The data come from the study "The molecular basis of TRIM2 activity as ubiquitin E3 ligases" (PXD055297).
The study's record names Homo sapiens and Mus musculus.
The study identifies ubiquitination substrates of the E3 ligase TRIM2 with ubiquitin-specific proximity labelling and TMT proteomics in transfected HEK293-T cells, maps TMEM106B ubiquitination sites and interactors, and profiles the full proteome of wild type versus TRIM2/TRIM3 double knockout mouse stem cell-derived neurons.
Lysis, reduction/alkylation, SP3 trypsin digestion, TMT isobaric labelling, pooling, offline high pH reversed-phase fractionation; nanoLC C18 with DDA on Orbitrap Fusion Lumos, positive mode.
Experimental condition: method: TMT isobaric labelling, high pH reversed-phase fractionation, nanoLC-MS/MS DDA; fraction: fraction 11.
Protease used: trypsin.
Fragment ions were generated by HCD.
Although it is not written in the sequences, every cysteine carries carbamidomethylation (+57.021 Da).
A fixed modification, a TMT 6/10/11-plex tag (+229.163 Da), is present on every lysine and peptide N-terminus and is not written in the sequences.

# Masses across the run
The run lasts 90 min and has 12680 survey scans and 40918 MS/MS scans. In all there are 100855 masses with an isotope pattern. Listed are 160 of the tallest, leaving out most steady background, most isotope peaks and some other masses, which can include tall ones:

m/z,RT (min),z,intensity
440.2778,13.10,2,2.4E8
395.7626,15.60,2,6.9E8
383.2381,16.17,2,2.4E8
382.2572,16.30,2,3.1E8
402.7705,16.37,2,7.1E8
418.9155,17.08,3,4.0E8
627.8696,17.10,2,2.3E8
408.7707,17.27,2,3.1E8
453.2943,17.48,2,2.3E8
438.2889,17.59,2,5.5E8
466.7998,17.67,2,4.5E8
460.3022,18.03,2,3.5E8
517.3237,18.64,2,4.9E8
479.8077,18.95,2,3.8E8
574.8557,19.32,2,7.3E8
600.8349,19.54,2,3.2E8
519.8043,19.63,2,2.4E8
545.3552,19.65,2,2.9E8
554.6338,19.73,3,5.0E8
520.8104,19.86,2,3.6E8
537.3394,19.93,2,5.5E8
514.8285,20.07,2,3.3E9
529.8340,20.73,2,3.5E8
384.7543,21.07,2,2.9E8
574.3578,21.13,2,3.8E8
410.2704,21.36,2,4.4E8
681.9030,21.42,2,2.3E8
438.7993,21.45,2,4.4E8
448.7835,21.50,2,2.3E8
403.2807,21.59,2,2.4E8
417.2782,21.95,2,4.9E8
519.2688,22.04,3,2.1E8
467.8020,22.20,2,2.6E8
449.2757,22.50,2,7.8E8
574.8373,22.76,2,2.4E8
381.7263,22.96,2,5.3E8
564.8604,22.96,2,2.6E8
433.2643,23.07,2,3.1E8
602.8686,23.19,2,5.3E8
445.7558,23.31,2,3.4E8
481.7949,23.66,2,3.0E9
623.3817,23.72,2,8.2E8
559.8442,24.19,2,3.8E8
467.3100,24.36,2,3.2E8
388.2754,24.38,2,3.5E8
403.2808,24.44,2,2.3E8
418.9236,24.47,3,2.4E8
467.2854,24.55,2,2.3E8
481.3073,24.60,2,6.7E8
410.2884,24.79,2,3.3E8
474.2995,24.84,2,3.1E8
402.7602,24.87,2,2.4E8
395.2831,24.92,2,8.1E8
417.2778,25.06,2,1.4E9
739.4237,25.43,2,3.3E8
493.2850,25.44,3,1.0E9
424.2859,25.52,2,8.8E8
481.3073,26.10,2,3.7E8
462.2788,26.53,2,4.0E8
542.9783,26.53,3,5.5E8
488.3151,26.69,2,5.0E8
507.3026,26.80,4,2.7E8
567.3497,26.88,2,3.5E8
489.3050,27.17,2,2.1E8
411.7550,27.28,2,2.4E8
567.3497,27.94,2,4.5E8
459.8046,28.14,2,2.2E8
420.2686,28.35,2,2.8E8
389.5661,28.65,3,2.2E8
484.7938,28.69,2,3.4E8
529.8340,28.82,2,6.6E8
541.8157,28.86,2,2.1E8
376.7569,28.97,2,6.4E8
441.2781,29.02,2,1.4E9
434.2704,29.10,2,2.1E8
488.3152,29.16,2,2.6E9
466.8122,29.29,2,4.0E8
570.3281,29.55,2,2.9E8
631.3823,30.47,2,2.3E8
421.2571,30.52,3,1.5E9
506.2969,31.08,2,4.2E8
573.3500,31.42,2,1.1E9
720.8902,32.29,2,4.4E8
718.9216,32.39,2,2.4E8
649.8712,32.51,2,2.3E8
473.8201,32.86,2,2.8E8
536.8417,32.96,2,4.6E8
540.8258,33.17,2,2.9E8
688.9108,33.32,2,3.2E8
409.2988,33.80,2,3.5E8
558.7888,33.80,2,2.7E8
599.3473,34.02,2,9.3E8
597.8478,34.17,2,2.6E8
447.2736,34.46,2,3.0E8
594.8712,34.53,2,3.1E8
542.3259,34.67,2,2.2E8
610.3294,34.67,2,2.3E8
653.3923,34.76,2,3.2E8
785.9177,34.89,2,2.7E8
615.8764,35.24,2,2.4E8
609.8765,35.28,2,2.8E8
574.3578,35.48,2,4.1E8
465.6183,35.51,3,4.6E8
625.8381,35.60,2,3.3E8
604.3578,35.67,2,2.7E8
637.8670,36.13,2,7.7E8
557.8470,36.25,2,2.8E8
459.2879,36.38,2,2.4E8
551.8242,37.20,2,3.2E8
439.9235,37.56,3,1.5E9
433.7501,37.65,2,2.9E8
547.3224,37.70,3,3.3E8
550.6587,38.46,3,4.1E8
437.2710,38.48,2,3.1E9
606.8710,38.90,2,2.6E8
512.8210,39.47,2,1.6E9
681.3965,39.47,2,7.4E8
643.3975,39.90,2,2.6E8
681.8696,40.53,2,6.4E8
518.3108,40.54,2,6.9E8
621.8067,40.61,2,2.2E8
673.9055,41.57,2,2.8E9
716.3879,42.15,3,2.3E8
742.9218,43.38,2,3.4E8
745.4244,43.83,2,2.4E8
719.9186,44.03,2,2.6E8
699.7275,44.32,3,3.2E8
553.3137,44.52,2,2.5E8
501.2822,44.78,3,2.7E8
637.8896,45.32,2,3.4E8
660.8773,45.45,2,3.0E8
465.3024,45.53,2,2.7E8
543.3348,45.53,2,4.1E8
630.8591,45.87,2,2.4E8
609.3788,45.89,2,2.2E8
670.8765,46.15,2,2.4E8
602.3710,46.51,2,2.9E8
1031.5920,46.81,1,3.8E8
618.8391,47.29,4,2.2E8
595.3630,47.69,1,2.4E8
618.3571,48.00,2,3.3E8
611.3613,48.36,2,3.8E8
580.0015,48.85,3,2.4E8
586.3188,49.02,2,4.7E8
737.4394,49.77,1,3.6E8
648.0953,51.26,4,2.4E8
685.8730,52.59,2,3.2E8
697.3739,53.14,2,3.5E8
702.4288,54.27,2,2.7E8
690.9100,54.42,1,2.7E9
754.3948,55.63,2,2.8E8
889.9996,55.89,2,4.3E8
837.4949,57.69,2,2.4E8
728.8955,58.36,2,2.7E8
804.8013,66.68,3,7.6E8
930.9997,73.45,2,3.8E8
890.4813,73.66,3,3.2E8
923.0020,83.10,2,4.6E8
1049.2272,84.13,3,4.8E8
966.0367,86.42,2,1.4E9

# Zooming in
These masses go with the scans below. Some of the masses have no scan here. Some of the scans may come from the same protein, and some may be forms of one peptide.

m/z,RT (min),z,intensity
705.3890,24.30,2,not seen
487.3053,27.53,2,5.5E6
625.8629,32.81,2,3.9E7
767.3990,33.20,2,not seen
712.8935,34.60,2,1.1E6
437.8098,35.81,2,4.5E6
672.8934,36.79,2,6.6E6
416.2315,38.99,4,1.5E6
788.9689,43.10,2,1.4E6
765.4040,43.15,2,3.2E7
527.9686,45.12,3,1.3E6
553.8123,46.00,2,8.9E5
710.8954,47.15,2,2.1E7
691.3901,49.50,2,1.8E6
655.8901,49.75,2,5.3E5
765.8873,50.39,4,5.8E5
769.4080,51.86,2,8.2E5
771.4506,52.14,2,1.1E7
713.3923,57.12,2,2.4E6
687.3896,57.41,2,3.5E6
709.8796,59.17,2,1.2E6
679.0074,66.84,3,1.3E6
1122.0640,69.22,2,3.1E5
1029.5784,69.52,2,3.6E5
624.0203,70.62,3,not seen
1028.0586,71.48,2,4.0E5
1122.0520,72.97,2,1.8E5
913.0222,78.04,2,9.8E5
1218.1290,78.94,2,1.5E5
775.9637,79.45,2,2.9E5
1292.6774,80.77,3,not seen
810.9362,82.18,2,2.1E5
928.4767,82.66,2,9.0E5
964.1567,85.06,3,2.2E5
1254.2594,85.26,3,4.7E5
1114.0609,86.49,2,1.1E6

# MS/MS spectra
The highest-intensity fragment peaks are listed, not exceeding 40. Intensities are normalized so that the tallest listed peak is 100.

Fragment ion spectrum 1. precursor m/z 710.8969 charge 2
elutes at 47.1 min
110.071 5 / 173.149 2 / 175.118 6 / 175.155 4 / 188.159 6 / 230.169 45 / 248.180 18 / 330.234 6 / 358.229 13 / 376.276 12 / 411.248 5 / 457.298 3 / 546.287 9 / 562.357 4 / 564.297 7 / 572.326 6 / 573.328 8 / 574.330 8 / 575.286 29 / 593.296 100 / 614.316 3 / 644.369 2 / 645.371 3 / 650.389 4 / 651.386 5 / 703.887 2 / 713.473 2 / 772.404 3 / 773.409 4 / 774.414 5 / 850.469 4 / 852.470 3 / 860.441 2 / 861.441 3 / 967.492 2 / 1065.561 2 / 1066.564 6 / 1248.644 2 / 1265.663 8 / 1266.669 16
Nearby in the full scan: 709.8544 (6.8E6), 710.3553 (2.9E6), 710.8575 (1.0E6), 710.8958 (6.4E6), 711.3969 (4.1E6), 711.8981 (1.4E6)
Annotated peaks: 230.169 [intact tag]; 358.229 [b1+]; 376.276 [y1+]; 572.326 [b3+]; 330.234 [a1+]; 562.357 [y2+]; 457.298 [b2+]; 772.404 [b5+]
Best match: QVDAESWK
Estimated confidence: fairly high, 90%
Protein: Threonine--tRNA ligase 1, cytoplasmic (Tars1, Q9D0R2)

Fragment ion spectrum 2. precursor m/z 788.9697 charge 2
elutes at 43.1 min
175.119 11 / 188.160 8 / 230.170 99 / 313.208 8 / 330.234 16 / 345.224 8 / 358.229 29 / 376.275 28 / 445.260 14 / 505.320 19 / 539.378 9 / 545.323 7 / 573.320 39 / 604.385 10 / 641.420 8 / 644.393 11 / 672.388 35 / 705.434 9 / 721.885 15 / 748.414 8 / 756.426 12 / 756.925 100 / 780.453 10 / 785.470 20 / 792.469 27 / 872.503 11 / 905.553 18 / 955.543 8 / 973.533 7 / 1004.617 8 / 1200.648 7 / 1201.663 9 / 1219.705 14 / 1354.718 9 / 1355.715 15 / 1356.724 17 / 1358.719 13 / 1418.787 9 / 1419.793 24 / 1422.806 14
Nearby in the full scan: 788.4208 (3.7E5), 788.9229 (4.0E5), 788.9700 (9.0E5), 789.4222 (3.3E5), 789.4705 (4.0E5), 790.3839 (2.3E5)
Annotated peaks: 230.170 [intact tag]; 573.320 [b3+]; 672.388 [b4+]; 358.229 [b1+]; 376.275 [y1+]; 792.469 [y5+]; 785.470 [b5+]; 505.320 [y2+]; 905.553 [y6+]; 330.234 [a1+]; 445.260 [b2+]; 1219.705 [y9+]; 644.393 [a4+]; 872.503 [b6+]; 780.453 [prec-NH3++]; 604.385 [y3+]; 705.434 [y4+]; 1201.663 [b9+]; 1004.617 [y7+]; 955.543 [b7-H2O+]; 545.323 [a3+]
Best match: QSQVISTVEK
Estimated confidence: high, 99%
Protein: Zinc finger protein 445 (Znf445, Q8R2V3)

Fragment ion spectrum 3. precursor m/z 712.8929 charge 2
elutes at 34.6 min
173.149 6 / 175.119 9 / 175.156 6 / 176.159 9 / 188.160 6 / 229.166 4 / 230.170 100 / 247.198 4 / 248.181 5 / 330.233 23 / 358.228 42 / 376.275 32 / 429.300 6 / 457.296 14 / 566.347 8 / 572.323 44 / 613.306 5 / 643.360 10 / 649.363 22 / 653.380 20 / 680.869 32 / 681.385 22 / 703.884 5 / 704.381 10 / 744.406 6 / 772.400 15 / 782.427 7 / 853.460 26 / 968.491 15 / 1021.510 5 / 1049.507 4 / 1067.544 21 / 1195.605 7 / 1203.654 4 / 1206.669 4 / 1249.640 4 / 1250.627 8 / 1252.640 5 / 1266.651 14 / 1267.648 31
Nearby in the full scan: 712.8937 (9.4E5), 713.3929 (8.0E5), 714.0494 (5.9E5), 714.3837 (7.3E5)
Relative to scan 1, the neutral mass is about 3.99 Da heavier. Shared peaks include scan 1's b1+, b2+, b3+, b5+ and y1+. Shifted by that mass: that scan's y2+ to 566.347.
Annotated peaks: 230.170 [intact tag]; 572.323 [b3+]; 358.228 [b1+]; 376.275 [y1+]; 853.460 [y5+]; 330.233 [a1+]; 653.380 [y3+]; 968.491 [y6+]; 772.400 [b5+]; 457.296 [b2+]; 643.360 [b4+]; 704.381 [prec-NH3++]; 566.347 [y2+]; 782.427 [y4+]; 744.406 [a5+]; 429.300 [a2+]; 703.884 [prec-H2O++]; 1021.510 [a7+]; 1049.507 [b7+]
Best match: QVDAESW[+3.9949]K
Estimated confidence: fairly high, 90%
Protein: Threonine--tRNA ligase 1, cytoplasmic (Tars1, Q9D0R2)

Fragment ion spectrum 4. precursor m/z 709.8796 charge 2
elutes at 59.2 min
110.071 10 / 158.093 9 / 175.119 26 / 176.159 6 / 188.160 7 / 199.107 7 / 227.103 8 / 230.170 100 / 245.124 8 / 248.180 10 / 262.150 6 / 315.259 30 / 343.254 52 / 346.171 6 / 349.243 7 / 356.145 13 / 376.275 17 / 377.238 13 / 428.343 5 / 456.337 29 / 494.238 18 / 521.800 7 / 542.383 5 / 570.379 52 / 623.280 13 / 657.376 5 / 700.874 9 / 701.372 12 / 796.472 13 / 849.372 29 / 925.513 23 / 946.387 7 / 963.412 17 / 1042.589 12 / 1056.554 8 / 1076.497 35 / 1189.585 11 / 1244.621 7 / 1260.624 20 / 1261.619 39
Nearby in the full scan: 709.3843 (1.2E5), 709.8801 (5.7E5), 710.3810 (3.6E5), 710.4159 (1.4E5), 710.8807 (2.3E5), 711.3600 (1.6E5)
Annotated peaks: 230.170 [intact tag]; 343.254 [b1+]; 570.379 [b3+]; 1076.497 [y9+]; 315.259 [a1+]; 849.372 [y7+]; 456.337 [b2+]; 175.119 [y1+]; 925.513 [b6+]; 494.238 [y4+]; 963.412 [y8+]; 356.145 [internal PEE]; 623.280 [y5+]; 796.472 [b5+]; 701.372 [prec-NH3++]; 700.874 [prec-H2O++]; 158.093 [y1-NH3+]; 245.124 [y2-NH3+]; 227.103 [internal PE]; 1056.554 [b7+]; 946.387 [y8-NH3+]; 199.107 [internal PE-CO]; 1244.621 [b9+]; 346.171 [y3-NH3+]; 262.150 [y2+]; 428.343 [a2+]; 542.383 [a3+]
Best match: LLNPEEMTSR
Estimated confidence: high, 99%
Protein: Protein arginine N-methyltransferase 8 (Prmt8, Q6PAK3)

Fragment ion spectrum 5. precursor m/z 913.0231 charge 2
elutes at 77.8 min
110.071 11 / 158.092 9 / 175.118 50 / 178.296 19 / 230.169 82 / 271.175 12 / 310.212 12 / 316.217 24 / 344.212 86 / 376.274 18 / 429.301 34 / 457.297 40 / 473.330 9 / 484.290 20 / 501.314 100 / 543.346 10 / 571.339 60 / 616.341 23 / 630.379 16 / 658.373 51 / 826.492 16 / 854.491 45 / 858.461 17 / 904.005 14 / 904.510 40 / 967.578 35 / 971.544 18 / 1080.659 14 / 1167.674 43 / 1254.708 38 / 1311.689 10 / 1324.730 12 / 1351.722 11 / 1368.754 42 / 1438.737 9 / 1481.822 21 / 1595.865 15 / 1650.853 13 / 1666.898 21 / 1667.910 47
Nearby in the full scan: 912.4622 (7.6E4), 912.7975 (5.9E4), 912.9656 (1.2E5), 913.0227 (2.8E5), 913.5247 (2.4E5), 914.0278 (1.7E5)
Annotated peaks: 501.314 [y4+]; 344.212 [b1+]; 230.169 [intact tag]; 571.339 [b3+]; 658.373 [b4+]; 175.118 [y1+]; 854.491 [b6+]; 1167.674 [y10+]; 1368.754 [y12+]; 457.297 [b2+]; 904.510 [prec-NH3++]; 1254.708 [y11+]; 967.578 [b7+]; 429.301 [a2+]; 316.217 [a1+]; 616.341 [y5+]; 1481.822 [y13+]; 484.290 [y4-NH3+]; 971.544 [y8+]; 858.461 [y7+]; 630.379 [a4+]; 1080.659 [b8+]; 271.175 [y2-NH3+]; 1324.730 [b10+]; 310.212 [internal PVL]; 1351.722 [y12-NH3+]; 543.346 [a3+]; 158.092 [y1-NH3+]
Best match: NLNSPVLLEDNVLR
Estimated confidence: high, 99%
Protein: Phosphatidylinositol glycan anchor biosynthesis, class G (Pigg, D3Z3Y1)

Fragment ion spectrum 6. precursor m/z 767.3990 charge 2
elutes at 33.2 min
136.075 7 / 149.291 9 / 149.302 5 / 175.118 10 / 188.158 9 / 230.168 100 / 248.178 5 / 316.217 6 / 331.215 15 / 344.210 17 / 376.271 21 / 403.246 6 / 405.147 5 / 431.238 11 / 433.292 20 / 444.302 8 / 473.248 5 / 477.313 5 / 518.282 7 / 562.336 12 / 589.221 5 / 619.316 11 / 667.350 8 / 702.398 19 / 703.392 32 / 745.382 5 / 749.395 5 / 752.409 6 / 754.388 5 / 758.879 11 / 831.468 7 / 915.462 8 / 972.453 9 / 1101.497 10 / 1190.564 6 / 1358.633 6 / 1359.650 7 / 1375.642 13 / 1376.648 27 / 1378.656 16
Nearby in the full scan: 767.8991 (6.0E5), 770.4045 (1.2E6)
Annotated peaks: 230.168 [intact tag]; 376.271 [y1+]; 433.292 [y2+]; 344.210 [b1+]; 562.336 [y3+]; 619.316 [b4+]; 758.879 [prec-NH3++]; 431.238 [b2+]; 1101.497 [b7+]; 972.453 [b6+]; 915.462 [y5+]; 136.075 [Y immonium]; 1190.564 [y8+]; 403.246 [a2+]; 316.217 [a1+]; 752.409 [y4+]
Best match: NSSTYW[+3.9949]EGK
Estimated confidence: fairly high, 90%
Protein: Threonine--tRNA ligase 1, cytoplasmic (Tars1, Q9D0R2)

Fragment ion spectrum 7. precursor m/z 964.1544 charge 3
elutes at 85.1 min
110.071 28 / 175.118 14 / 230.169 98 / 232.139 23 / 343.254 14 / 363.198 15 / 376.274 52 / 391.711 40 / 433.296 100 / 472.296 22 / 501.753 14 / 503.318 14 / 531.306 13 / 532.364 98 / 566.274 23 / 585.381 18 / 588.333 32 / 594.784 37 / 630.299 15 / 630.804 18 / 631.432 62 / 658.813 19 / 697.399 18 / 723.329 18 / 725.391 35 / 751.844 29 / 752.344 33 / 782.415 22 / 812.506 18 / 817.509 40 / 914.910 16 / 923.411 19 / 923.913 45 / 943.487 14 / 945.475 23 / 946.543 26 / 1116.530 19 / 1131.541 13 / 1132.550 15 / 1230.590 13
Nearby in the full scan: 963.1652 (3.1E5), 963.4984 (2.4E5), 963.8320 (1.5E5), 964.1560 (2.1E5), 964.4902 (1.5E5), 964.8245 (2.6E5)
Annotated peaks: 433.296 [y2+]; 532.364 [y3+]; 230.169 [intact tag]; 631.432 [y4+]; 376.274 [y1+]; 391.711 [b6++]; 817.509 [y5+]; 594.784 [b10++]; 725.391 [b5+]; 752.344 [b14++ isotope]; 588.333 [b4+]; 751.844 [b14++]; 110.071 [H immonium]; 946.543 [y6+]; 566.274 [b9++]; 945.475 [b7+]; 782.415 [b6+]; 658.813 [b12++]; 923.411 [b17++]; 723.329 [b13++]; 630.804 [b11++ isotope]; 697.399 [a5+]; 630.299 [b11++]; 363.198 [b5++]; 1132.550 [b9+ isotope]; 501.753 [b8++]; 503.318 [a3+]; 1131.541 [b9+]; 531.306 [b3+]
Best match: GPFGHGYGEGAGEGIDDVEWVVGK
Estimated confidence: high, 99%
Protein: EH domain-containing protein 1 (Ehd1, Q9WVK4)

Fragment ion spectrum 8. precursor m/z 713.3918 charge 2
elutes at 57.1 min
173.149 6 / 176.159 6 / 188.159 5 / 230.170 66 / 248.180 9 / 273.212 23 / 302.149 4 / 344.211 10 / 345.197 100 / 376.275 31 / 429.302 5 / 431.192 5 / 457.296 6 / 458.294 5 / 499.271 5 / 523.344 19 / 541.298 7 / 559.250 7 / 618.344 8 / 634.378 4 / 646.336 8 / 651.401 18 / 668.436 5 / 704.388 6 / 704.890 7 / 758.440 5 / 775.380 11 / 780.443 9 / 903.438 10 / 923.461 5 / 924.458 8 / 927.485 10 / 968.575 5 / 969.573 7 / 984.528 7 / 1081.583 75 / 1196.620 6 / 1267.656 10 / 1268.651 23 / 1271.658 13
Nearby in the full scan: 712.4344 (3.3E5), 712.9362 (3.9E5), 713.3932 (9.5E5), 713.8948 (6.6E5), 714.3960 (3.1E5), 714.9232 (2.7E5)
Annotated peaks: 345.197 [b1+]; 1081.583 [y7+]; 230.170 [intact tag]; 376.275 [y1+]; 523.344 [y2+]; 651.401 [y3+]; 775.380 [b5+]; 903.438 [b6+]; 780.443 [y4+]; 618.344 [a4+]; 646.336 [b4+]; 704.890 [prec-H2O++ isotope]; 984.528 [y6+]; 541.298 [y7++]; 559.250 [internal PGFEQ]; 704.388 [prec-H2O++]; 499.271 [b3+]; 431.192 [internal PGFE]; 634.378 [y3-NH3+]; 302.149 [internal PGF]
Best match: DPGFEQFK
Estimated confidence: high, 99%
Protein: Phosphatidylinositol glycan anchor biosynthesis, class G (Pigg, D3Z3Y1)

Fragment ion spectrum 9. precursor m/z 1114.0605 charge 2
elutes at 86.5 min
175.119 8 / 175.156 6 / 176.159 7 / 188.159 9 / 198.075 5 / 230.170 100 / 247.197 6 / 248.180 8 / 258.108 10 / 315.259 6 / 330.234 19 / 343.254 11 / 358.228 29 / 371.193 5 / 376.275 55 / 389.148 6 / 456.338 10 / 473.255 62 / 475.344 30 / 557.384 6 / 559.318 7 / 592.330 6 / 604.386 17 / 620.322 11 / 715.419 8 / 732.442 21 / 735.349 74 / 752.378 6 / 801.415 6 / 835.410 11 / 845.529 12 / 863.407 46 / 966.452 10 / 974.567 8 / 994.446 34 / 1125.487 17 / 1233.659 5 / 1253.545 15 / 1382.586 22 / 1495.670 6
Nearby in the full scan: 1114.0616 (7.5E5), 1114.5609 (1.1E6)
Annotated peaks: 230.170 [intact tag]; 735.349 [b4+]; 473.255 [b2+]; 376.275 [y1+]; 863.407 [b5+]; 994.446 [b6+]; 475.344 [y2+]; 358.228 [b1+]; 1382.586 [b9+]; 732.442 [y4+]; 330.234 [a1+]; 604.386 [y3+]; 1125.487 [b7+]; 1253.545 [b8+]; 845.529 [y5+]; 835.410 [a5+]; 620.322 [b3+]; 258.108 [internal QE]; 966.452 [a6+]; 974.567 [y6+]; 715.419 [y4-NH3+]; 1495.670 [b10+]; 592.330 [a3+]; 389.148 [internal MQE]; 1233.659 [y8+]; 371.193 [internal QEI]
Best match: QDFDQMMQEIQEVK
Estimated confidence: high, 99%
Protein: Proton-coupled zinc antiporter SLC30A9, mitochondrial (Slc30a9, Q5IRJ6)

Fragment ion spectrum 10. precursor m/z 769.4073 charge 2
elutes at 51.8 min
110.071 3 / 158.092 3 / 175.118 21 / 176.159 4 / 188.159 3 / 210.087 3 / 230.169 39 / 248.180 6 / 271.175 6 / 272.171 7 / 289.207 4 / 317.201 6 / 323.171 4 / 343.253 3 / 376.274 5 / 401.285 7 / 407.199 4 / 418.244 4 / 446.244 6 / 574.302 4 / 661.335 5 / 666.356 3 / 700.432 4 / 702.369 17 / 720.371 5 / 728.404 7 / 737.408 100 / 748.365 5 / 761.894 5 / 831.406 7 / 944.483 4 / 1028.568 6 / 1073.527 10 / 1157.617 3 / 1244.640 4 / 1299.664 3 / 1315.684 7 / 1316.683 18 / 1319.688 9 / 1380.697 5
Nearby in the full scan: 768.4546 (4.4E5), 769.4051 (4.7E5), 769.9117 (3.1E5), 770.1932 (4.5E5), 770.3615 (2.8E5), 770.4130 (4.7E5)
Annotated peaks: 737.408 [prec-CH4SO++]; 230.169 [intact tag]; 175.118 [y1+]; 1073.527 [b8-CH4SO+]; 401.285 [y3+]; 831.406 [b6-CH4SO+]; 446.244 [b2+]; 317.201 [b1+]; 1028.568 [y9-CH4SO+]; 271.175 [y2-NH3+]; 720.371 [a5+]; 748.365 [b5+]; 661.335 [b4+]; 574.302 [b3+]; 944.483 [b7-CH4SO+]; 418.244 [a2+]; 289.207 [a1+]; 1157.617 [y10-CH4SO+]; 158.092 [y1-NH3+]
Best match: SEQSSM[+15.9949]LELLR
Estimated confidence: high, 99%
Protein: Vacuolar protein sorting-associated protein 53 homolog (Vps53, Q8CCB4)

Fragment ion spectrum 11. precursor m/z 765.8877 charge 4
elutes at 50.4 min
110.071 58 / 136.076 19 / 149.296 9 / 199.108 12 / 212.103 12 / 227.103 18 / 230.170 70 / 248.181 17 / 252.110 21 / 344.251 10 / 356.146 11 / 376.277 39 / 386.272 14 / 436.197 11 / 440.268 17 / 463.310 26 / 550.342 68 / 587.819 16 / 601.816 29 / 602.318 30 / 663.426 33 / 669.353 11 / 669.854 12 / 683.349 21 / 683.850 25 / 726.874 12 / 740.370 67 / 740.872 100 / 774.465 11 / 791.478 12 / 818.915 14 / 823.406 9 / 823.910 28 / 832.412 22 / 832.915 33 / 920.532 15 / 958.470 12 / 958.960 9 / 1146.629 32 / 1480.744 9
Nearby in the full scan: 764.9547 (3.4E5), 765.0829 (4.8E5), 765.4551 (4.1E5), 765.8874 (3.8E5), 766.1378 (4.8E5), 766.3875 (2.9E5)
Annotated peaks: 740.872 [b10++ isotope]; 230.170 [intact tag]; 550.342 [y3+]; 740.370 [b10++]; 110.071 [H immonium]; 376.277 [y1+]; 663.426 [y4+]; 832.915 [b12++ isotope]; 1146.629 [y8+]; 602.318 [b8++ isotope]; 601.816 [b8++]; 463.310 [y2+]; 683.850 [b9++ isotope]; 832.412 [b12++]; 252.110 [internal HN]; 683.349 [b9++]; 136.076 [Y immonium]; 227.103 [internal PE]; 440.268 [b6++]; 920.532 [y6+]; 386.272 [b1+]; 199.108 [internal PE-CO]; 791.478 [y5+]; 212.103 [internal NP]; 774.465 [y5-NH3+]; 436.197 [internal NPSH]; 356.146 [internal PEE]; 823.406 [b12-H2O++]
Best match: RPPGLEYCYNPSHNPEEQLSSK
Estimated confidence: high, 99%
Protein: Fibroblast growth factor receptor 1 (Fgfr1, P16092)

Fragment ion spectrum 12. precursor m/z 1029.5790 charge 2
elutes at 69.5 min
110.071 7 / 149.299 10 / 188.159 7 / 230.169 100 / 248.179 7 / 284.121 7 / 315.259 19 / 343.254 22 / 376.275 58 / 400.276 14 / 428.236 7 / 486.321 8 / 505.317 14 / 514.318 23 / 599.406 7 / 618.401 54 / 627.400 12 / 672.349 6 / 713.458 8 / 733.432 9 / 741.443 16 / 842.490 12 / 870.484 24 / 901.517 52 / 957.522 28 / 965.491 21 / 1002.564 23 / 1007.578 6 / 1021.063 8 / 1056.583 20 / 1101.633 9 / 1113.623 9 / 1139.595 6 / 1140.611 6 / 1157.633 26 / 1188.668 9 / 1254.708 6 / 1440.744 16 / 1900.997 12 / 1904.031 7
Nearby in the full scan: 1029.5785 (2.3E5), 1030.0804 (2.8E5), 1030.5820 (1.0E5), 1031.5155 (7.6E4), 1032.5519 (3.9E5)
Annotated peaks: 230.169 [intact tag]; 376.275 [y1+]; 618.401 [y3+]; 901.517 [y6+]; 957.522 [b7+]; 1157.633 [b9+]; 870.484 [b6+]; 1002.564 [y7+]; 514.318 [b3+]; 343.254 [b1+]; 1056.583 [b8+]; 315.259 [a1+]; 1440.744 [b12+]; 741.443 [b5+]; 505.317 [y2+]; 400.276 [b2+]; 627.400 [b4+]; 842.490 [a6+]; 733.432 [y4+]; 1188.668 [y9+]; 1101.633 [y8+]; 486.321 [a3+]; 1021.063 [prec-NH3++]; 599.406 [a4+]; 1140.611 [b9-NH3+]
Best match: IGNLNESVTPADLEK
Estimated confidence: high, 99%
Protein: Insulin-like growth factor 2 mRNA-binding protein 1 (Igf2bp1, O88477)

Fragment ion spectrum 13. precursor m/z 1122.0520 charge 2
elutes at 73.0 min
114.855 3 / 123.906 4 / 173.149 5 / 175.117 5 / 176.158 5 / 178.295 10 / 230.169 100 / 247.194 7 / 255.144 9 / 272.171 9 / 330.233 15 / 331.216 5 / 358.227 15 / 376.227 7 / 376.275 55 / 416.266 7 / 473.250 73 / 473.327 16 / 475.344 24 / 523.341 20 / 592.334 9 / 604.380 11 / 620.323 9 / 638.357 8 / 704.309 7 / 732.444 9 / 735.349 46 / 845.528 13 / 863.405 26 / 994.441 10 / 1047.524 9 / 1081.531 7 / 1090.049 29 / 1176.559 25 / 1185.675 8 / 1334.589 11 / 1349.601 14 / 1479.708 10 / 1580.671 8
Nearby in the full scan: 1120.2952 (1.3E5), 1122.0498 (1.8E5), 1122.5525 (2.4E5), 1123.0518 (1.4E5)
Compared with scan 9, this peptide measures about 15.98 Da heavier. Recurring here: scan 9's b4+, b5+, b6+, y1+, y2+, y3+, y4+ and y5+.
Annotated peaks: 230.169 [intact tag]; 473.250 [b2+]; 376.275 [y1+]; 735.349 [b4+]; 1090.049 [prec-CH4SO++]; 863.405 [b5+]; 475.344 [y2+]; 330.233 [a1+]; 358.227 [b1+]; 845.528 [y5+]; 604.380 [y3+]; 1334.589 [b9-CH4SO+]; 994.441 [b6+]; 620.323 [b3+]; 732.444 [y4+]; 592.334 [a3+]
Best match: QDFDQMM[+15.9949]QEIQEVK
Estimated confidence: medium, 80%
Next best: QDFDQM[+15.9949]MQEIQEVK [very low, 5%]
Protein: Proton-coupled zinc antiporter SLC30A9, mitochondrial (Slc30a9, Q5IRJ6)

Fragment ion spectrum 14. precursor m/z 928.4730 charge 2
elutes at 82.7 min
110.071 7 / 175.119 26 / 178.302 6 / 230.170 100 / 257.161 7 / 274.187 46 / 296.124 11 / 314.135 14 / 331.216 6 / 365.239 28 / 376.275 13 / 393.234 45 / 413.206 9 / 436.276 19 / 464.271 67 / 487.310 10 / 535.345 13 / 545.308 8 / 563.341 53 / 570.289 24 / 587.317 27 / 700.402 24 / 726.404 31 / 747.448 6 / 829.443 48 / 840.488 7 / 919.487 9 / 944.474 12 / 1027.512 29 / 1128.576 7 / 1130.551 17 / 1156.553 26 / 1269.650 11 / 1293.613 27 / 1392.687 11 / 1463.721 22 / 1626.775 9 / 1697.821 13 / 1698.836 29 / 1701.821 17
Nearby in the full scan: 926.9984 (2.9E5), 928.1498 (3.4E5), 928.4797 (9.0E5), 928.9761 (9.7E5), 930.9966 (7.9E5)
Annotated peaks: 230.170 [intact tag]; 464.271 [b2+]; 563.341 [b3+]; 829.443 [y7+]; 274.187 [y2+]; 393.234 [b1+]; 726.404 [b4+]; 1027.512 [b6+]; 365.239 [a1+]; 587.317 [y5+]; 1293.613 [y10+]; 1156.553 [b7+]; 175.119 [y1+]; 700.402 [y6+]; 570.289 [y5-NH3+]; 1463.721 [y12+]; 436.276 [a2+]; 1130.551 [y9+]; 314.135 [internal PSE]; 535.345 [a3+]; 944.474 [y8+]; 296.124 [internal PSE-H2O]; 1392.687 [y11+]; 1269.650 [b8+]; 413.206 [internal PSEV]; 257.161 [y2-NH3+]
Best match: YAVYWDELPSEVR
Estimated confidence: high, 99%
Protein: Triacylglycerol hydrolase DDHD2 (Ddhd2, Q80Y98)

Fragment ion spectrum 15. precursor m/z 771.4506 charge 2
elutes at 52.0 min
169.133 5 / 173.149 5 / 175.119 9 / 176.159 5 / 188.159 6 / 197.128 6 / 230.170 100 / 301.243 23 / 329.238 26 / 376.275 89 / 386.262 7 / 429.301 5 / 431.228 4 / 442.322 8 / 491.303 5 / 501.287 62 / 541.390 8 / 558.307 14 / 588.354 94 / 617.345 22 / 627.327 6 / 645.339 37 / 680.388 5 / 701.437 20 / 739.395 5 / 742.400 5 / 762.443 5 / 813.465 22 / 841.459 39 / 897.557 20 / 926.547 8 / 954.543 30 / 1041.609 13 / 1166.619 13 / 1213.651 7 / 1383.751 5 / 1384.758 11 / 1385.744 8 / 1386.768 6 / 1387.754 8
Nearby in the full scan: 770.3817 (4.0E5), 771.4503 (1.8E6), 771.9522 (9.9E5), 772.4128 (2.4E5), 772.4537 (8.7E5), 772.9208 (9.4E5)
Annotated peaks: 230.170 [intact tag]; 588.354 [y3+]; 376.275 [y1+]; 501.287 [b3+]; 841.459 [b7+]; 645.339 [b5+]; 954.543 [b8+]; 329.238 [b1+]; 301.243 [a1+]; 813.465 [a7+]; 617.345 [a5+]; 701.437 [y4+]; 897.557 [y6+]; 558.307 [b4+]; 1166.619 [b10+]; 1041.609 [y8+]; 926.547 [a8+]; 1213.651 [y10+]; 386.262 [b2+]; 627.327 [b5-H2O+]; 197.128 [internal PV]; 762.443 [prec-H2O++]; 491.303 [y2+]; 169.133 [internal PV-CO]
Best match: VGDGSPVLPDK
Estimated confidence: high, 99%
Protein: ADP-ribosylation factor-like protein 6-interacting protein 6 (Arl6ip6, Q8BH07)

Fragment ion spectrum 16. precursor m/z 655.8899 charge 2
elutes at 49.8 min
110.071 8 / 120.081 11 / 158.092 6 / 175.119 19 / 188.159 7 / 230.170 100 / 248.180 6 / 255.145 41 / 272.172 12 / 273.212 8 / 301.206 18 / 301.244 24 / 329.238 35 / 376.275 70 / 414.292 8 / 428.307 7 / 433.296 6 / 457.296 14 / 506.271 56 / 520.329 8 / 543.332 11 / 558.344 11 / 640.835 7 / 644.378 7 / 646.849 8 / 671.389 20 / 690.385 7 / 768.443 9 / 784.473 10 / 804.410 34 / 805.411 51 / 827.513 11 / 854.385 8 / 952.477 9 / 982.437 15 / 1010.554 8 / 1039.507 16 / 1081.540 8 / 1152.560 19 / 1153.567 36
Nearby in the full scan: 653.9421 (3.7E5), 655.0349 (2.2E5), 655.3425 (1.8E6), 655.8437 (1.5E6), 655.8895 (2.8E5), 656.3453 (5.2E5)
Annotated peaks: 230.170 [intact tag]; 376.275 [y1+]; 301.206 [b1+]; 543.332 [b3+]; 120.081 [F immonium]; 768.443 [y5+]; 520.329 [y3+]; 273.212 [a1+]; 414.292 [b2+]; 644.378 [b4+]; 433.296 [y2+]
Best match: AIETFSGK
Estimated confidence: high, 99%
Protein: Insulin-like growth factor 2 mRNA-binding protein 1 (Igf2bp1, O88477)

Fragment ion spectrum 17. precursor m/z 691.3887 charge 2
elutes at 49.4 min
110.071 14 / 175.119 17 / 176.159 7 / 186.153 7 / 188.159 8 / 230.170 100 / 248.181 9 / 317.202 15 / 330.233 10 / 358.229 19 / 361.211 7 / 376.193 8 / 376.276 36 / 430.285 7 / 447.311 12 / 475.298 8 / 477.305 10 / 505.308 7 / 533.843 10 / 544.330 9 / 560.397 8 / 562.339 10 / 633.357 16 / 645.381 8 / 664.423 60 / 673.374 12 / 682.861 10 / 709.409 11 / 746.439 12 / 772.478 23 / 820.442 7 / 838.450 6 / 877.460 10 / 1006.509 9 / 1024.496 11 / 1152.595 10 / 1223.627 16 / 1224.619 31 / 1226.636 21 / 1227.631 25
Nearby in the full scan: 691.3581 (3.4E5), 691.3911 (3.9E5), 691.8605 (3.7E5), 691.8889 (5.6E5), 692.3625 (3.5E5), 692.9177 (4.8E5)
Annotated peaks: 230.170 [intact tag]; 376.276 [y1+]; 317.202 [b1+]; 673.374 [b4+]; 709.409 [y4+]; 562.339 [y3+]; 877.460 [b6+]; 1006.509 [b7+]; 544.330 [b3+]; 645.381 [a4+]; 430.285 [b2+]; 820.442 [b5+]; 838.450 [y5+]
Best match: SLNEFGEK
Estimated confidence: high, 99%
Protein: Threonine--tRNA ligase 1, cytoplasmic (Tars1, Q9D0R2)

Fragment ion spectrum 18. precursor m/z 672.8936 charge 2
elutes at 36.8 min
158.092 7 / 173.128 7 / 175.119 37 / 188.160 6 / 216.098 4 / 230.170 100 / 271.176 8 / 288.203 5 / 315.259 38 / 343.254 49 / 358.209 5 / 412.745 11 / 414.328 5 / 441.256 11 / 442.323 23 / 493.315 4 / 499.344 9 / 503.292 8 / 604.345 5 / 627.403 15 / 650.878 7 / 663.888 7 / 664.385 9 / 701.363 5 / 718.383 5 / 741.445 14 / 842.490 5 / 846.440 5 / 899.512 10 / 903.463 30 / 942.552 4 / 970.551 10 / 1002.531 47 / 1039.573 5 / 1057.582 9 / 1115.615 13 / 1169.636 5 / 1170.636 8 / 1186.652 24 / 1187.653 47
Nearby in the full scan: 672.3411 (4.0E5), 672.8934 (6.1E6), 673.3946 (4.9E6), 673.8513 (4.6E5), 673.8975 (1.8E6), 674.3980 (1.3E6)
Annotated peaks: 230.170 [intact tag]; 343.254 [b1+]; 1002.531 [y10+]; 315.259 [a1+]; 175.119 [y1+]; 903.463 [y9+]; 442.323 [b2+]; 627.403 [b4+]; 741.445 [b5+]; 970.551 [b8+]; 899.512 [b7+]; 1057.582 [b9+]; 664.385 [prec-NH3++]; 499.344 [b3+]; 503.292 [y5+]; 271.176 [y2-NH3+]; 663.888 [prec-H2O++]; 158.092 [y1-NH3+]; 358.209 [y3-NH3+]; 604.345 [y6+]; 414.328 [a2+]; 701.363 [y7-NH3+]; 846.440 [y8+]; 718.383 [y7+]; 288.203 [y2+]; 842.490 [b6+]; 1039.573 [b9-H2O+]; 216.098 [internal NT]; 942.552 [a8+]
Best match: IVGQNTGASLR
Estimated confidence: high, 99%
Protein: Threonine synthase-like 1 (Thnsl1, Q8BH55)

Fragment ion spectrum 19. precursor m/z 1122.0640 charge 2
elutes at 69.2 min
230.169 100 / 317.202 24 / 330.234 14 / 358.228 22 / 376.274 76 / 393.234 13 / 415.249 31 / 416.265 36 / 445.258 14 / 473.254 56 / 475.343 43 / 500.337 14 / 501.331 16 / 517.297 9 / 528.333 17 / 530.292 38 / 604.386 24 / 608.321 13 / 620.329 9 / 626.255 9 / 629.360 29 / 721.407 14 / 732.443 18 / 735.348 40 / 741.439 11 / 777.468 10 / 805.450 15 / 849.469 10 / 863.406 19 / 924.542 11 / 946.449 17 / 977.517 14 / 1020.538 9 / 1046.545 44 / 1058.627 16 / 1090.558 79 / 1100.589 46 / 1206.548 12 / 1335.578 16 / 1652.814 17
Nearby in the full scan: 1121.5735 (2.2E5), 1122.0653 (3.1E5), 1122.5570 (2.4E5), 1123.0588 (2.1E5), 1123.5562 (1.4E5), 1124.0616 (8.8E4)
Annotated peaks: 230.169 [intact tag]; 376.274 [y1+]; 473.254 [b2+]; 475.343 [y2+]; 735.348 [b4+]; 604.386 [y3+]; 358.228 [b1+]; 863.406 [b5+]; 732.443 [y4+]; 445.258 [a2+]; 330.234 [a1+]
Best match: QDFDQMM[+15.9949]QEIQEVK
Estimated confidence: low, 45%
Next best: QDFDQM[+15.9949]MQEIQEVK [low, 45%]
Protein: Proton-coupled zinc antiporter SLC30A9, mitochondrial (Slc30a9, Q5IRJ6)

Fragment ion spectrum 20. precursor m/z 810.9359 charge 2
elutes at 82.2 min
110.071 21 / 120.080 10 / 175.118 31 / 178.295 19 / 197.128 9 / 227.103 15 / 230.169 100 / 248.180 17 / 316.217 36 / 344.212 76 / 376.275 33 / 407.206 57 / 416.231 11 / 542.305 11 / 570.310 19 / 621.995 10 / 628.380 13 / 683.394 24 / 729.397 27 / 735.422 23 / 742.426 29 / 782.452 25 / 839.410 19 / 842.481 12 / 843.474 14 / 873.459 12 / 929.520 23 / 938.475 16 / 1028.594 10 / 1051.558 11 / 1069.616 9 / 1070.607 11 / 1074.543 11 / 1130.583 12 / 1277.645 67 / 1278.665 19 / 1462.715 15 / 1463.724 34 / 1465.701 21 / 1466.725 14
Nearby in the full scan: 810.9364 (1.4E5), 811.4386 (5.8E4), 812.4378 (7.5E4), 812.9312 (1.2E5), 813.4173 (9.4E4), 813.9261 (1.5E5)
Annotated peaks: 230.169 [intact tag]; 344.212 [b1+]; 1277.645 [y11+]; 407.206 [y3+]; 316.217 [a1+]; 175.118 [y1+]; 782.452 [b5+]; 683.394 [b4+]; 929.520 [b6+]; 839.410 [y7+]; 570.310 [b3+]; 938.475 [y8+]; 227.103 [internal PE]; 1051.558 [y9+]; 542.305 [a3+]; 120.080 [F immonium]; 1028.594 [b7+]
Best match: NPEIVFVADMTR
Estimated confidence: high, 99%
Protein: Intermembrane lipid transfer protein VPS13A (Vps13a, Q5H8C4)

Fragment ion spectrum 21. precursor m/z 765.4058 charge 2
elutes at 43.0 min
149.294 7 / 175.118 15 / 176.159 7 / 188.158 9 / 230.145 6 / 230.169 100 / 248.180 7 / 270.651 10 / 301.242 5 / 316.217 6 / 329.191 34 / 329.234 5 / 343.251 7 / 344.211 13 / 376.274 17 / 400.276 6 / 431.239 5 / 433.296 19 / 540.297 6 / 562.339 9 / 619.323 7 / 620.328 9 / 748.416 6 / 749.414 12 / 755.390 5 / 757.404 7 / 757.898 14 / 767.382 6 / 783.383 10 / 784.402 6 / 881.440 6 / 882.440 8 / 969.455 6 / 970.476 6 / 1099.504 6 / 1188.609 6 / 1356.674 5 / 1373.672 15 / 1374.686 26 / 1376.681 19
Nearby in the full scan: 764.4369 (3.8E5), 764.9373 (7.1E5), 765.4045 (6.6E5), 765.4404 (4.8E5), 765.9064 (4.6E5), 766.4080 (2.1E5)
Relative to scan 6, this peptide measures about 3.99 Da lighter. Recurring here: that scan's b1+, b2+, b4+, y1+, y2+ and y3+. Shifted by that mass: scan 6's y4+ to 748.416.
Annotated peaks: 230.169 [intact tag]; 433.296 [y2+]; 376.274 [y1+]; 344.211 [b1+]; 562.339 [y3+]; 619.323 [b4+]; 748.416 [y4+]; 316.217 [a1+]; 431.239 [b2+]
Best match: NSSTYWEGK
Estimated confidence: high, 99%
Protein: Threonine--tRNA ligase 1, cytoplasmic (Tars1, Q9D0R2)

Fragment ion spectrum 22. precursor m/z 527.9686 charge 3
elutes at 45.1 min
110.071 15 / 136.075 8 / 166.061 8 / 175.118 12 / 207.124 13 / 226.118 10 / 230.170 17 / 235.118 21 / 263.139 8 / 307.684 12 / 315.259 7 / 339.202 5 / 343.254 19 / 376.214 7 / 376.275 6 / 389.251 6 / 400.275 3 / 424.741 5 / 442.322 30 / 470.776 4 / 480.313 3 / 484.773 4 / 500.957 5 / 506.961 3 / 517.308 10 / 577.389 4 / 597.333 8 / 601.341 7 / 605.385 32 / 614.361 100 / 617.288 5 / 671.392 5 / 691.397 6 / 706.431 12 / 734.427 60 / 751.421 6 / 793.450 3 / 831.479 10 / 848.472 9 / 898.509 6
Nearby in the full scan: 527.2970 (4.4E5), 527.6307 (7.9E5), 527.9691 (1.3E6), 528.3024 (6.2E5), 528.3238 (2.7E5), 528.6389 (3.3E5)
Annotated peaks: 614.361 [y5+]; 734.427 [b4+]; 605.385 [b3+]; 442.322 [b2+]; 235.118 [internal PH]; 343.254 [b1+]; 230.170 [intact tag]; 110.071 [H immonium]; 207.124 [internal PH-CO]; 175.118 [y1+]; 706.431 [a4+]; 307.684 [y5++]; 226.118 [internal PQ]; 517.308 [y4+]; 831.479 [b5+]; 848.472 [y7+]; 136.075 [Y immonium]; 597.333 [b8++]; 263.139 [internal VY]; 376.214 [y6++]; 315.259 [a1+]; 389.251 [y3+]; 751.421 [y6+]; 424.741 [y7++]; 339.202 [internal PQL]; 484.773 [b6++]; 577.389 [a3+]
Best match: IVYEPHPQLTR
Estimated confidence: high, 99%
Protein: Autophagy-related protein 2 homolog B (Atg2b, Q80XK6)

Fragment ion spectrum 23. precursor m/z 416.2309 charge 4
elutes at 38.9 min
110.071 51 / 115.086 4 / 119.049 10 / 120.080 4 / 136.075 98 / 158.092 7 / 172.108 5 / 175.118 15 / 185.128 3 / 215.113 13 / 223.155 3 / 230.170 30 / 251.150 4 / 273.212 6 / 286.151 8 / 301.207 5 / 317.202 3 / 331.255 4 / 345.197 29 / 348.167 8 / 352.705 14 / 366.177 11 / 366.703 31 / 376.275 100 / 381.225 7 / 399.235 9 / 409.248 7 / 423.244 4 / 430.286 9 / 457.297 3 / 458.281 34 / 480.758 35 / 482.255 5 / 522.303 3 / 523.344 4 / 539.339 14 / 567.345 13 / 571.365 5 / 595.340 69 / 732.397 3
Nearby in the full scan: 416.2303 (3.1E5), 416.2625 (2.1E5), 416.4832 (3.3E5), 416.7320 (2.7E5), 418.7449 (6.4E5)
Annotated peaks: 376.275 [y1+]; 136.075 [Y immonium]; 595.340 [b3+]; 110.071 [H immonium]; 480.758 [b6++]; 458.281 [b2+]; 366.703 [b4++]; 230.170 [intact tag]; 345.197 [b1+]; 539.339 [y2+]; 567.345 [a3+]; 366.177 [internal HID]; 430.286 [a2+]; 423.244 [b5++]; 251.150 [internal IH]; 317.202 [a1+]; 732.397 [b4+]; 223.155 [internal IH-CO]
Best match: DIHHIDYYK
Estimated confidence: high, 99%
Protein: Fibroblast growth factor receptor 1 (Fgfr1, P16092)

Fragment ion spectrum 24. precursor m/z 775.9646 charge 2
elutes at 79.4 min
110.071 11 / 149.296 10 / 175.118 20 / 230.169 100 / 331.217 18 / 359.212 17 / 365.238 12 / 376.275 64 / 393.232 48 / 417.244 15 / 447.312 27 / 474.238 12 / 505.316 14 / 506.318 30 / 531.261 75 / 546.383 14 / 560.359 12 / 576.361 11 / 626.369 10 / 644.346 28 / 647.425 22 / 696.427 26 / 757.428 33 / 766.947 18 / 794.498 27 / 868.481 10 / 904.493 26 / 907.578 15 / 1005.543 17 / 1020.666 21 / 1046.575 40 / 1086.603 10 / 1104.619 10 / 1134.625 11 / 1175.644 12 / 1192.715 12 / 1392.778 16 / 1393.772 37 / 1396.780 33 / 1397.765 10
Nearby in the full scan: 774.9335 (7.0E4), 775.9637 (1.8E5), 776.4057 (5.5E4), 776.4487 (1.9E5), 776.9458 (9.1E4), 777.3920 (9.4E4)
Annotated peaks: 230.169 [intact tag]; 531.261 [b3+]; 376.275 [y1+]; 757.428 [b5+]; 644.346 [b4+]; 447.312 [y2+]; 794.498 [y5+]; 904.493 [b6+]; 647.425 [y4+]; 1020.666 [y7+]; 331.217 [a1+]; 766.947 [prec-H2O++]; 1005.543 [b7+]; 359.212 [b1+]; 907.578 [y6+]; 546.383 [y3+]; 1192.715 [y9+]; 1175.644 [b9+]; 1104.619 [b8+]; 1086.603 [b8-H2O+]
Best match: EGDLLFTVAK
Estimated confidence: high, 99%
Protein: Eukaryotic translation initiation factor 3 subunit I (Eif3i, Q9QZD9)

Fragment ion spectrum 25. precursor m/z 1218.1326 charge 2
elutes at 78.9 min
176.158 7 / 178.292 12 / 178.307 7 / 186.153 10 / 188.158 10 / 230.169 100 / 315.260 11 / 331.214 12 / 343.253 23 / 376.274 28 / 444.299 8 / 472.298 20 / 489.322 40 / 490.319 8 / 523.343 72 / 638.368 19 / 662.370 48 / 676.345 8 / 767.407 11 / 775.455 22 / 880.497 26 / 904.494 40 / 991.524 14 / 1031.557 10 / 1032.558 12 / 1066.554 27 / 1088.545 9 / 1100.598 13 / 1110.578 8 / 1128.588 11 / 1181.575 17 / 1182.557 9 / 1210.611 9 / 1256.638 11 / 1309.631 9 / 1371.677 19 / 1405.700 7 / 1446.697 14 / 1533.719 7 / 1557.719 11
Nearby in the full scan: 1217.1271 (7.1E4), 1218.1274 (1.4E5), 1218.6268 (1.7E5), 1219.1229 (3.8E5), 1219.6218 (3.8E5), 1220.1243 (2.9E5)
Annotated peaks: none made
Best match: unidentified

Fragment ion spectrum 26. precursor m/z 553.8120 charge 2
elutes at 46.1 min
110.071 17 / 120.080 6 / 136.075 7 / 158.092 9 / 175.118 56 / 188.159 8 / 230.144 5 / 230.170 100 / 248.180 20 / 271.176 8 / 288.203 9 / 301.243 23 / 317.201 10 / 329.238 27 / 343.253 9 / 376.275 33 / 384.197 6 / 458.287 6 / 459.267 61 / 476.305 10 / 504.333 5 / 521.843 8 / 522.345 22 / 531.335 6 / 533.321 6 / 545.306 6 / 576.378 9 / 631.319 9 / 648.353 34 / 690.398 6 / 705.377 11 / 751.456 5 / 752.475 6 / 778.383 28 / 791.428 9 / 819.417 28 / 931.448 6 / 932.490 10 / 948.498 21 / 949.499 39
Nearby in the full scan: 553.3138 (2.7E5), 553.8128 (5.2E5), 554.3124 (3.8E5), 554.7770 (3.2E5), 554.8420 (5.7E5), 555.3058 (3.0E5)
Annotated peaks: 230.170 [intact tag]; 459.267 [y4+]; 175.118 [y1+]; 648.353 [b4+]; 778.383 [y7+]; 819.417 [b6+]; 329.238 [b1+]; 301.243 [a1+]; 705.377 [b5+]; 476.305 [b2+]; 631.319 [y6+]; 288.203 [y2+]; 791.428 [a6+]; 158.092 [y1-NH3+]; 271.176 [y2-NH3+]; 533.321 [b3+]; 120.080 [F immonium]
Best match: VFGDGNLR
Estimated confidence: high, 99%
Protein: E3 ubiquitin-protein ligase MIB2 (Mib2, Q8R516)

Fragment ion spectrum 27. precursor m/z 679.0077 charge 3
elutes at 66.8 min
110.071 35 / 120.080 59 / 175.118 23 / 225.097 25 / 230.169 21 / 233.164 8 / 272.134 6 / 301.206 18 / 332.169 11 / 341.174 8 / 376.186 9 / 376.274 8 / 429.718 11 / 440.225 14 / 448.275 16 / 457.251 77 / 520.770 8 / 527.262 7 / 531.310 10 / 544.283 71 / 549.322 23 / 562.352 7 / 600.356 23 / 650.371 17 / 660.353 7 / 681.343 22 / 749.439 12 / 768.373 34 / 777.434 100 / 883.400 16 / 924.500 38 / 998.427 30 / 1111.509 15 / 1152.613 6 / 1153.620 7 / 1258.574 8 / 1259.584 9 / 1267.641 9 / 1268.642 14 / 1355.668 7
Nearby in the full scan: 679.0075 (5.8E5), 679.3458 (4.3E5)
Annotated peaks: 777.434 [b5+]; 457.251 [y4+]; 544.283 [y5+]; 120.080 [F immonium]; 924.500 [b6+]; 110.071 [H immonium]; 768.373 [y7+]; 998.427 [y9+]; 225.097 [internal SH]; 175.118 [y1+]; 549.322 [b3+]; 681.343 [y6+]; 230.169 [intact tag]; 301.206 [b1+]; 448.275 [b2+]; 883.400 [y8+]; 1111.509 [y10+]; 440.225 [y4-NH3+]; 749.439 [a5+]; 332.169 [y6-H2O++]; 531.310 [b3-H2O+]; 1259.584 [y11+ isotope]; 376.186 [internal EVF]; 1267.641 [b9+]; 341.174 [y6++]; 1258.574 [y11+]; 1153.620 [b8+ isotope]; 527.262 [y5-NH3+]; 660.353 [b4-H2O+]; 1152.613 [b8+]; 272.134 [y2-NH3+]
Best match: AFTEVFLDDSHSPANR
Estimated confidence: high, 99%
Protein: Autophagy-related protein 2 homolog B (Atg2b, Q80XK6)

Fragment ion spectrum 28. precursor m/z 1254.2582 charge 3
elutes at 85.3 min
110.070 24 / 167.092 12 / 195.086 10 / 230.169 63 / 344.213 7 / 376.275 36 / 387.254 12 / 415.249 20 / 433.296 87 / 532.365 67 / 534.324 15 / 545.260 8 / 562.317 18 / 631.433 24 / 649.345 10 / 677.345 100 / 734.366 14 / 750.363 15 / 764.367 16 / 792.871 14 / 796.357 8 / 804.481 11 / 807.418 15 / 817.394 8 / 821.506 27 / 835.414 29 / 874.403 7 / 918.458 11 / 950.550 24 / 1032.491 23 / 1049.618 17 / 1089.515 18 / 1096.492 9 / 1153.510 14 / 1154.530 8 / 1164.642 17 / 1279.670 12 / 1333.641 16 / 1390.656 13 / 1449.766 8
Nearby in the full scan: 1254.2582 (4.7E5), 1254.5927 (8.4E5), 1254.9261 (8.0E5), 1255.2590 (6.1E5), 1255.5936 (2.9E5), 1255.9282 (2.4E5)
Relative to scan 7, the neutral mass is about 870.31 Da heavier. The peaks in common include scan 7's y1+, y2+, y3+ and y4+.
Annotated peaks: 677.345 [b5+]; 433.296 [y2+]; 532.365 [y3+]; 230.169 [intact tag]; 376.275 [y1+]; 835.414 [b7+]; 821.506 [y5+]; 110.070 [H immonium]; 631.433 [y4+]; 950.550 [y6+]; 1032.491 [b9-CH4SO+]; 415.249 [b3+]; 1089.515 [b10-CH4SO+]; 562.317 [b4+]; 1049.618 [y7+]; 1164.642 [y8+]; 1333.641 [b12-CH4SO+]; 534.324 [a4+]; 807.418 [a7+]; 1153.510 [b10+]; 734.366 [b6+]; 1390.656 [b13-CH4SO+]; 1279.670 [y9+]; 167.092 [internal GH-CO]; 387.254 [a3+]; 804.481 [y5-NH3+]; 195.086 [internal GH]; 649.345 [a5+]; 1096.492 [b9+]; 796.357 [b14++]; 1449.766 [y11+]; 344.213 [b2+]
Best match: GGAFDGTM[+15.9949]NGPFGHGYGEGAGEGIDDVEW[+3.9949]VVGK
Estimated confidence: fairly high, 90%
Protein: EH domain-containing protein 1 (Ehd1, Q9WVK4)

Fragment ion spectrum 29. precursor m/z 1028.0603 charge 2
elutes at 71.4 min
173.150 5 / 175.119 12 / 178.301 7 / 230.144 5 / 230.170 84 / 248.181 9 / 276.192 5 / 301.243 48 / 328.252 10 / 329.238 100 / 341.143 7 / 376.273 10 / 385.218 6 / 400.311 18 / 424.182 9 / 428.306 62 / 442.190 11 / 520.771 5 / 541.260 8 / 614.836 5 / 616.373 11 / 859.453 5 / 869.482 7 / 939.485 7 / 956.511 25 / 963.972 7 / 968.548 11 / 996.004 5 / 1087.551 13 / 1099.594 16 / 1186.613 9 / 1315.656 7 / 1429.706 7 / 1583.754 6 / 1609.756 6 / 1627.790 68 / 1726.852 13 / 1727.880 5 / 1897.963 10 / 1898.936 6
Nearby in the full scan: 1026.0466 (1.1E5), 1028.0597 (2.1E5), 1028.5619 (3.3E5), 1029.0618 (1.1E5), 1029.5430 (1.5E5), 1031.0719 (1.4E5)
Annotated peaks: 329.238 [b1+]; 230.170 [intact tag]; 1627.790 [y15+]; 428.306 [b2+]; 301.243 [a1+]; 956.511 [y9+]; 400.311 [a2+]; 1099.594 [b8+]; 1726.852 [y16+]; 1087.551 [y10+]; 175.119 [y1+]; 968.548 [b7+]; 442.190 [internal PTNE]; 616.373 [y5+]; 1186.613 [y11+]; 541.260 [internal PTNEV]; 1429.706 [y13+]; 1315.656 [y12+]; 869.482 [b6+]; 939.485 [y9-NH3+]; 341.143 [internal PGGE]; 1609.756 [y15-H2O+]; 385.218 [y3-NH3+]; 859.453 [y8+]
Best match: VVPTNEVMPGGETLNLR
Estimated confidence: high, 99%
Protein: Intermembrane lipid transfer protein VPS13A (Vps13a, Q5H8C4)

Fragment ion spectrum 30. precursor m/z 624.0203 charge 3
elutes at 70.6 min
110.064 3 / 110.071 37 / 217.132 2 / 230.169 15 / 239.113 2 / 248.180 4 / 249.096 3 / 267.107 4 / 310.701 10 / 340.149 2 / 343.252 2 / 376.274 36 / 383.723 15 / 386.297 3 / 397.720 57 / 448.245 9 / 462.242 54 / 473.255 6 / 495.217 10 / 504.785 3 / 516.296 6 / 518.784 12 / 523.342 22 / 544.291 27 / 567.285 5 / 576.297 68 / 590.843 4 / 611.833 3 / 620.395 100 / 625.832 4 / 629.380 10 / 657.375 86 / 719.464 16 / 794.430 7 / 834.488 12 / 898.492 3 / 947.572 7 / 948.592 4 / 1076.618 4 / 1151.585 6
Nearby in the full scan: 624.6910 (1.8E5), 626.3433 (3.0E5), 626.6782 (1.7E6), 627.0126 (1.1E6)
Annotated peaks: 620.395 [y3+]; 657.375 [b4+]; 576.297 [b8++]; 397.720 [b5++]; 462.242 [b6++]; 110.071 [H immonium]; 376.274 [y1+]; 544.291 [b3+]; 523.342 [y2+]; 719.464 [y4+]; 230.169 [intact tag]; 834.488 [y5+]; 518.784 [b7++]; 495.217 [internal HELD]; 629.380 [a4+]; 310.701 [y3++]; 794.430 [b5+]; 947.572 [y6+]; 516.296 [a3+]; 473.255 [b2+]; 1151.585 [b8+]; 625.832 [b9++]; 267.107 [internal HE]; 1076.618 [y7+]; 249.096 [internal HE-H2O]; 239.113 [internal HE-CO]
Best match: ENALHELDVPFK
Estimated confidence: high, 99%
Protein: Intermembrane lipid transfer protein VPS13A (Vps13a, Q5H8C4)

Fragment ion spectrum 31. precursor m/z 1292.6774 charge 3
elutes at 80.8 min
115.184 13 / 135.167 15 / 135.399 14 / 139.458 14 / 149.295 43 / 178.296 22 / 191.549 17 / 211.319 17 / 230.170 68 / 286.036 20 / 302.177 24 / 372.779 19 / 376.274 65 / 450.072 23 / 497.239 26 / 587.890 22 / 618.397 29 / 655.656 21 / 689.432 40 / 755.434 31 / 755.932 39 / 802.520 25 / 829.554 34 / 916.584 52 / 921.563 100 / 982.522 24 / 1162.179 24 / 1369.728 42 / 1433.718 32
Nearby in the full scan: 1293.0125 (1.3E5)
Annotated peaks: 230.170 [intact tag]; 376.274 [y1+]; 916.584 [b4+]; 1369.728 [y10-CH4SO+]; 689.432 [y4+]; 755.932 [b10++ isotope]; 829.554 [b3+]; 1433.718 [y10+]; 755.434 [b10++]; 618.397 [y3+]; 802.520 [y5+]
Best match: KLESPPPSTNPFLEDETTPEM[+15.9949]EELALEK via the M+1 peak
Estimated confidence: fairly high, 85%
Protein: Vacuolar protein sorting-associated protein 53 homolog (Vps53, Q8CCB4)

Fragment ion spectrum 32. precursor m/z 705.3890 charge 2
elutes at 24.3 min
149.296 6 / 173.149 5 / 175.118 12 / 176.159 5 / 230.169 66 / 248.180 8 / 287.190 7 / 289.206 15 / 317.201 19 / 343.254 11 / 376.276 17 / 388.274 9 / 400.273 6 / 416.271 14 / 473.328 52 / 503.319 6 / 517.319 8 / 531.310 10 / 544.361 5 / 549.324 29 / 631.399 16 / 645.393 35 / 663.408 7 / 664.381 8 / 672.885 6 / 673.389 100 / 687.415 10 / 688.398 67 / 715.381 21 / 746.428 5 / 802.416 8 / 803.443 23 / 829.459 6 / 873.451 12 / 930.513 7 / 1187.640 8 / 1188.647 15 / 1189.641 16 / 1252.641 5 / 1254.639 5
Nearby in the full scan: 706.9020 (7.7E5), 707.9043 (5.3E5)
Annotated peaks: 673.389 [prec-CH4SO++]; 230.169 [intact tag]; 473.328 [y2+]; 715.381 [b5-CH4SO+]; 317.201 [b1+]; 376.276 [y1+]; 631.399 [y4+]; 289.206 [a1+]; 416.271 [b2+]; 873.451 [b7-CH4SO+]; 388.274 [a2+]; 517.319 [b3+]; 802.416 [b6-CH4SO+]; 930.513 [y7-CH4SO+]; 829.459 [y6-CH4SO+]; 544.361 [y3+]; 746.428 [y5+]
Best match: SVTM[+15.9949]DSAPK
Estimated confidence: high, 99%
Protein: Intermembrane lipid transfer protein VPS13A (Vps13a, Q5H8C4)

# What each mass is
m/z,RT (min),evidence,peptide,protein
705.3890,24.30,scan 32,SVTM[+15.9949]DSAPK,Vps13a
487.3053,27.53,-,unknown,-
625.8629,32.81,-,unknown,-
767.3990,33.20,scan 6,NSSTYW[+3.9949]EGK,Tars1
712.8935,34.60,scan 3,QVDAESW[+3.9949]K,Tars1
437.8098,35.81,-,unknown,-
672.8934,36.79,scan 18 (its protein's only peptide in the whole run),IVGQNTGASLR,Thnsl1 (rests on one peptide)
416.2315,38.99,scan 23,DIHHIDYYK,Fgfr1
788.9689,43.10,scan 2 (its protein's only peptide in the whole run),QSQVISTVEK,Znf445 (rests on one peptide)
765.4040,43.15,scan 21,NSSTYWEGK,Tars1
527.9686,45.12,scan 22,IVYEPHPQLTR,Atg2b
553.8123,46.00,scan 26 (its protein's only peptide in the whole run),VFGDGNLR,Mib2 (rests on one peptide)
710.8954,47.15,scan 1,QVDAESWK,Tars1
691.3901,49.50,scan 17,SLNEFGEK,Tars1
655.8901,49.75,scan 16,AIETFSGK,Igf2bp1
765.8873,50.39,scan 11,RPPGLEYCYNPSHNPEEQLSSK,Fgfr1
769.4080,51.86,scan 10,SEQSSM[+15.9949]LELLR,Vps53
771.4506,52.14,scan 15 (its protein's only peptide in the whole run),VGDGSPVLPDK,Arl6ip6 (rests on one peptide)
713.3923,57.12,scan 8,DPGFEQFK,Pigg
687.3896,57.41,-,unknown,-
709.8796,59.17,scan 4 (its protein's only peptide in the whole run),LLNPEEMTSR,Prmt8 (rests on one peptide)
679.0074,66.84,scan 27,AFTEVFLDDSHSPANR,Atg2b
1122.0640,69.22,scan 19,QDFDQMM[+15.9949]QEIQEVK (site uncertain),Slc30a9
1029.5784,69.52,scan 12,IGNLNESVTPADLEK,Igf2bp1
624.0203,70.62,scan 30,ENALHELDVPFK,Vps13a
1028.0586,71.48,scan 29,VVPTNEVMPGGETLNLR,Vps13a
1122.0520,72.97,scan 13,QDFDQMM[+15.9949]QEIQEVK (site uncertain),Slc30a9
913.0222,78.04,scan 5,NLNSPVLLEDNVLR,Pigg
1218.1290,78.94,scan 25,unknown,-
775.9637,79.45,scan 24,EGDLLFTVAK,Eif3i
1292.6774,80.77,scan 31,KLESPPPSTNPFLEDETTPEM[+15.9949]EELALEK via the M+1 peak,Vps53
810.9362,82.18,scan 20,NPEIVFVADMTR,Vps13a
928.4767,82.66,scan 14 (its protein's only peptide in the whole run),YAVYWDELPSEVR,Ddhd2 (rests on one peptide)
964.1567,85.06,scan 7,GPFGHGYGEGAGEGIDDVEWVVGK,Ehd1
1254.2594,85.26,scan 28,GGAFDGTM[+15.9949]NGPFGHGYGEGAGEGIDDVEW[+3.9949]VVGK,Ehd1
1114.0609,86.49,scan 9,QDFDQMMQEIQEVK,Slc30a9

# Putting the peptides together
- Scans 1, 3, 6, 17 and 21: 3 peptides of Threonine--tRNA ligase 1, cytoplasmic (Tars1, Q9D0R2). These scans cover residues 91-98, 279-287 and 521-528 of its 722 residues.
- Scans 5 and 8: 2 peptides of Phosphatidylinositol glycan anchor biosynthesis, class G (Pigg, D3Z3Y1). These scans cover residues 136-149 and 372-379 of its 983 residues.
- Scans 7 and 28: 2 peptides of EH domain-containing protein 1 (Ehd1, Q9WVK4). These scans cover residues 411-443 of its 534 residues.
- Scans 10 and 31: 2 peptides of Vacuolar protein sorting-associated protein 53 homolog (Vps53, Q8CCB4). These scans cover residues 374-401 and 781-791 of its 832 residues.
- Scans 11 and 23: 2 peptides of Fibroblast growth factor receptor 1 (Fgfr1, P16092). These scans cover residues 577-598 and 647-655 of its 822 residues.
- Scans 12 and 16: 2 peptides of Insulin-like growth factor 2 mRNA-binding protein 1 (Igf2bp1, O88477). These scans cover residues 6-20 and 53-60 of its 577 residues.
- Scans 20, 29, 30 and 32: 4 peptides of Intermembrane lipid transfer protein VPS13A (Vps13a, Q5H8C4). These scans cover residues 45-56, 1553-1564, 1702-1718 and 2665-2673 of its 3166 residues.
- Scans 22 and 27: 2 peptides of Autophagy-related protein 2 homolog B (Atg2b, Q80XK6). These scans cover residues 262-272 and 723-738 of its 2075 residues.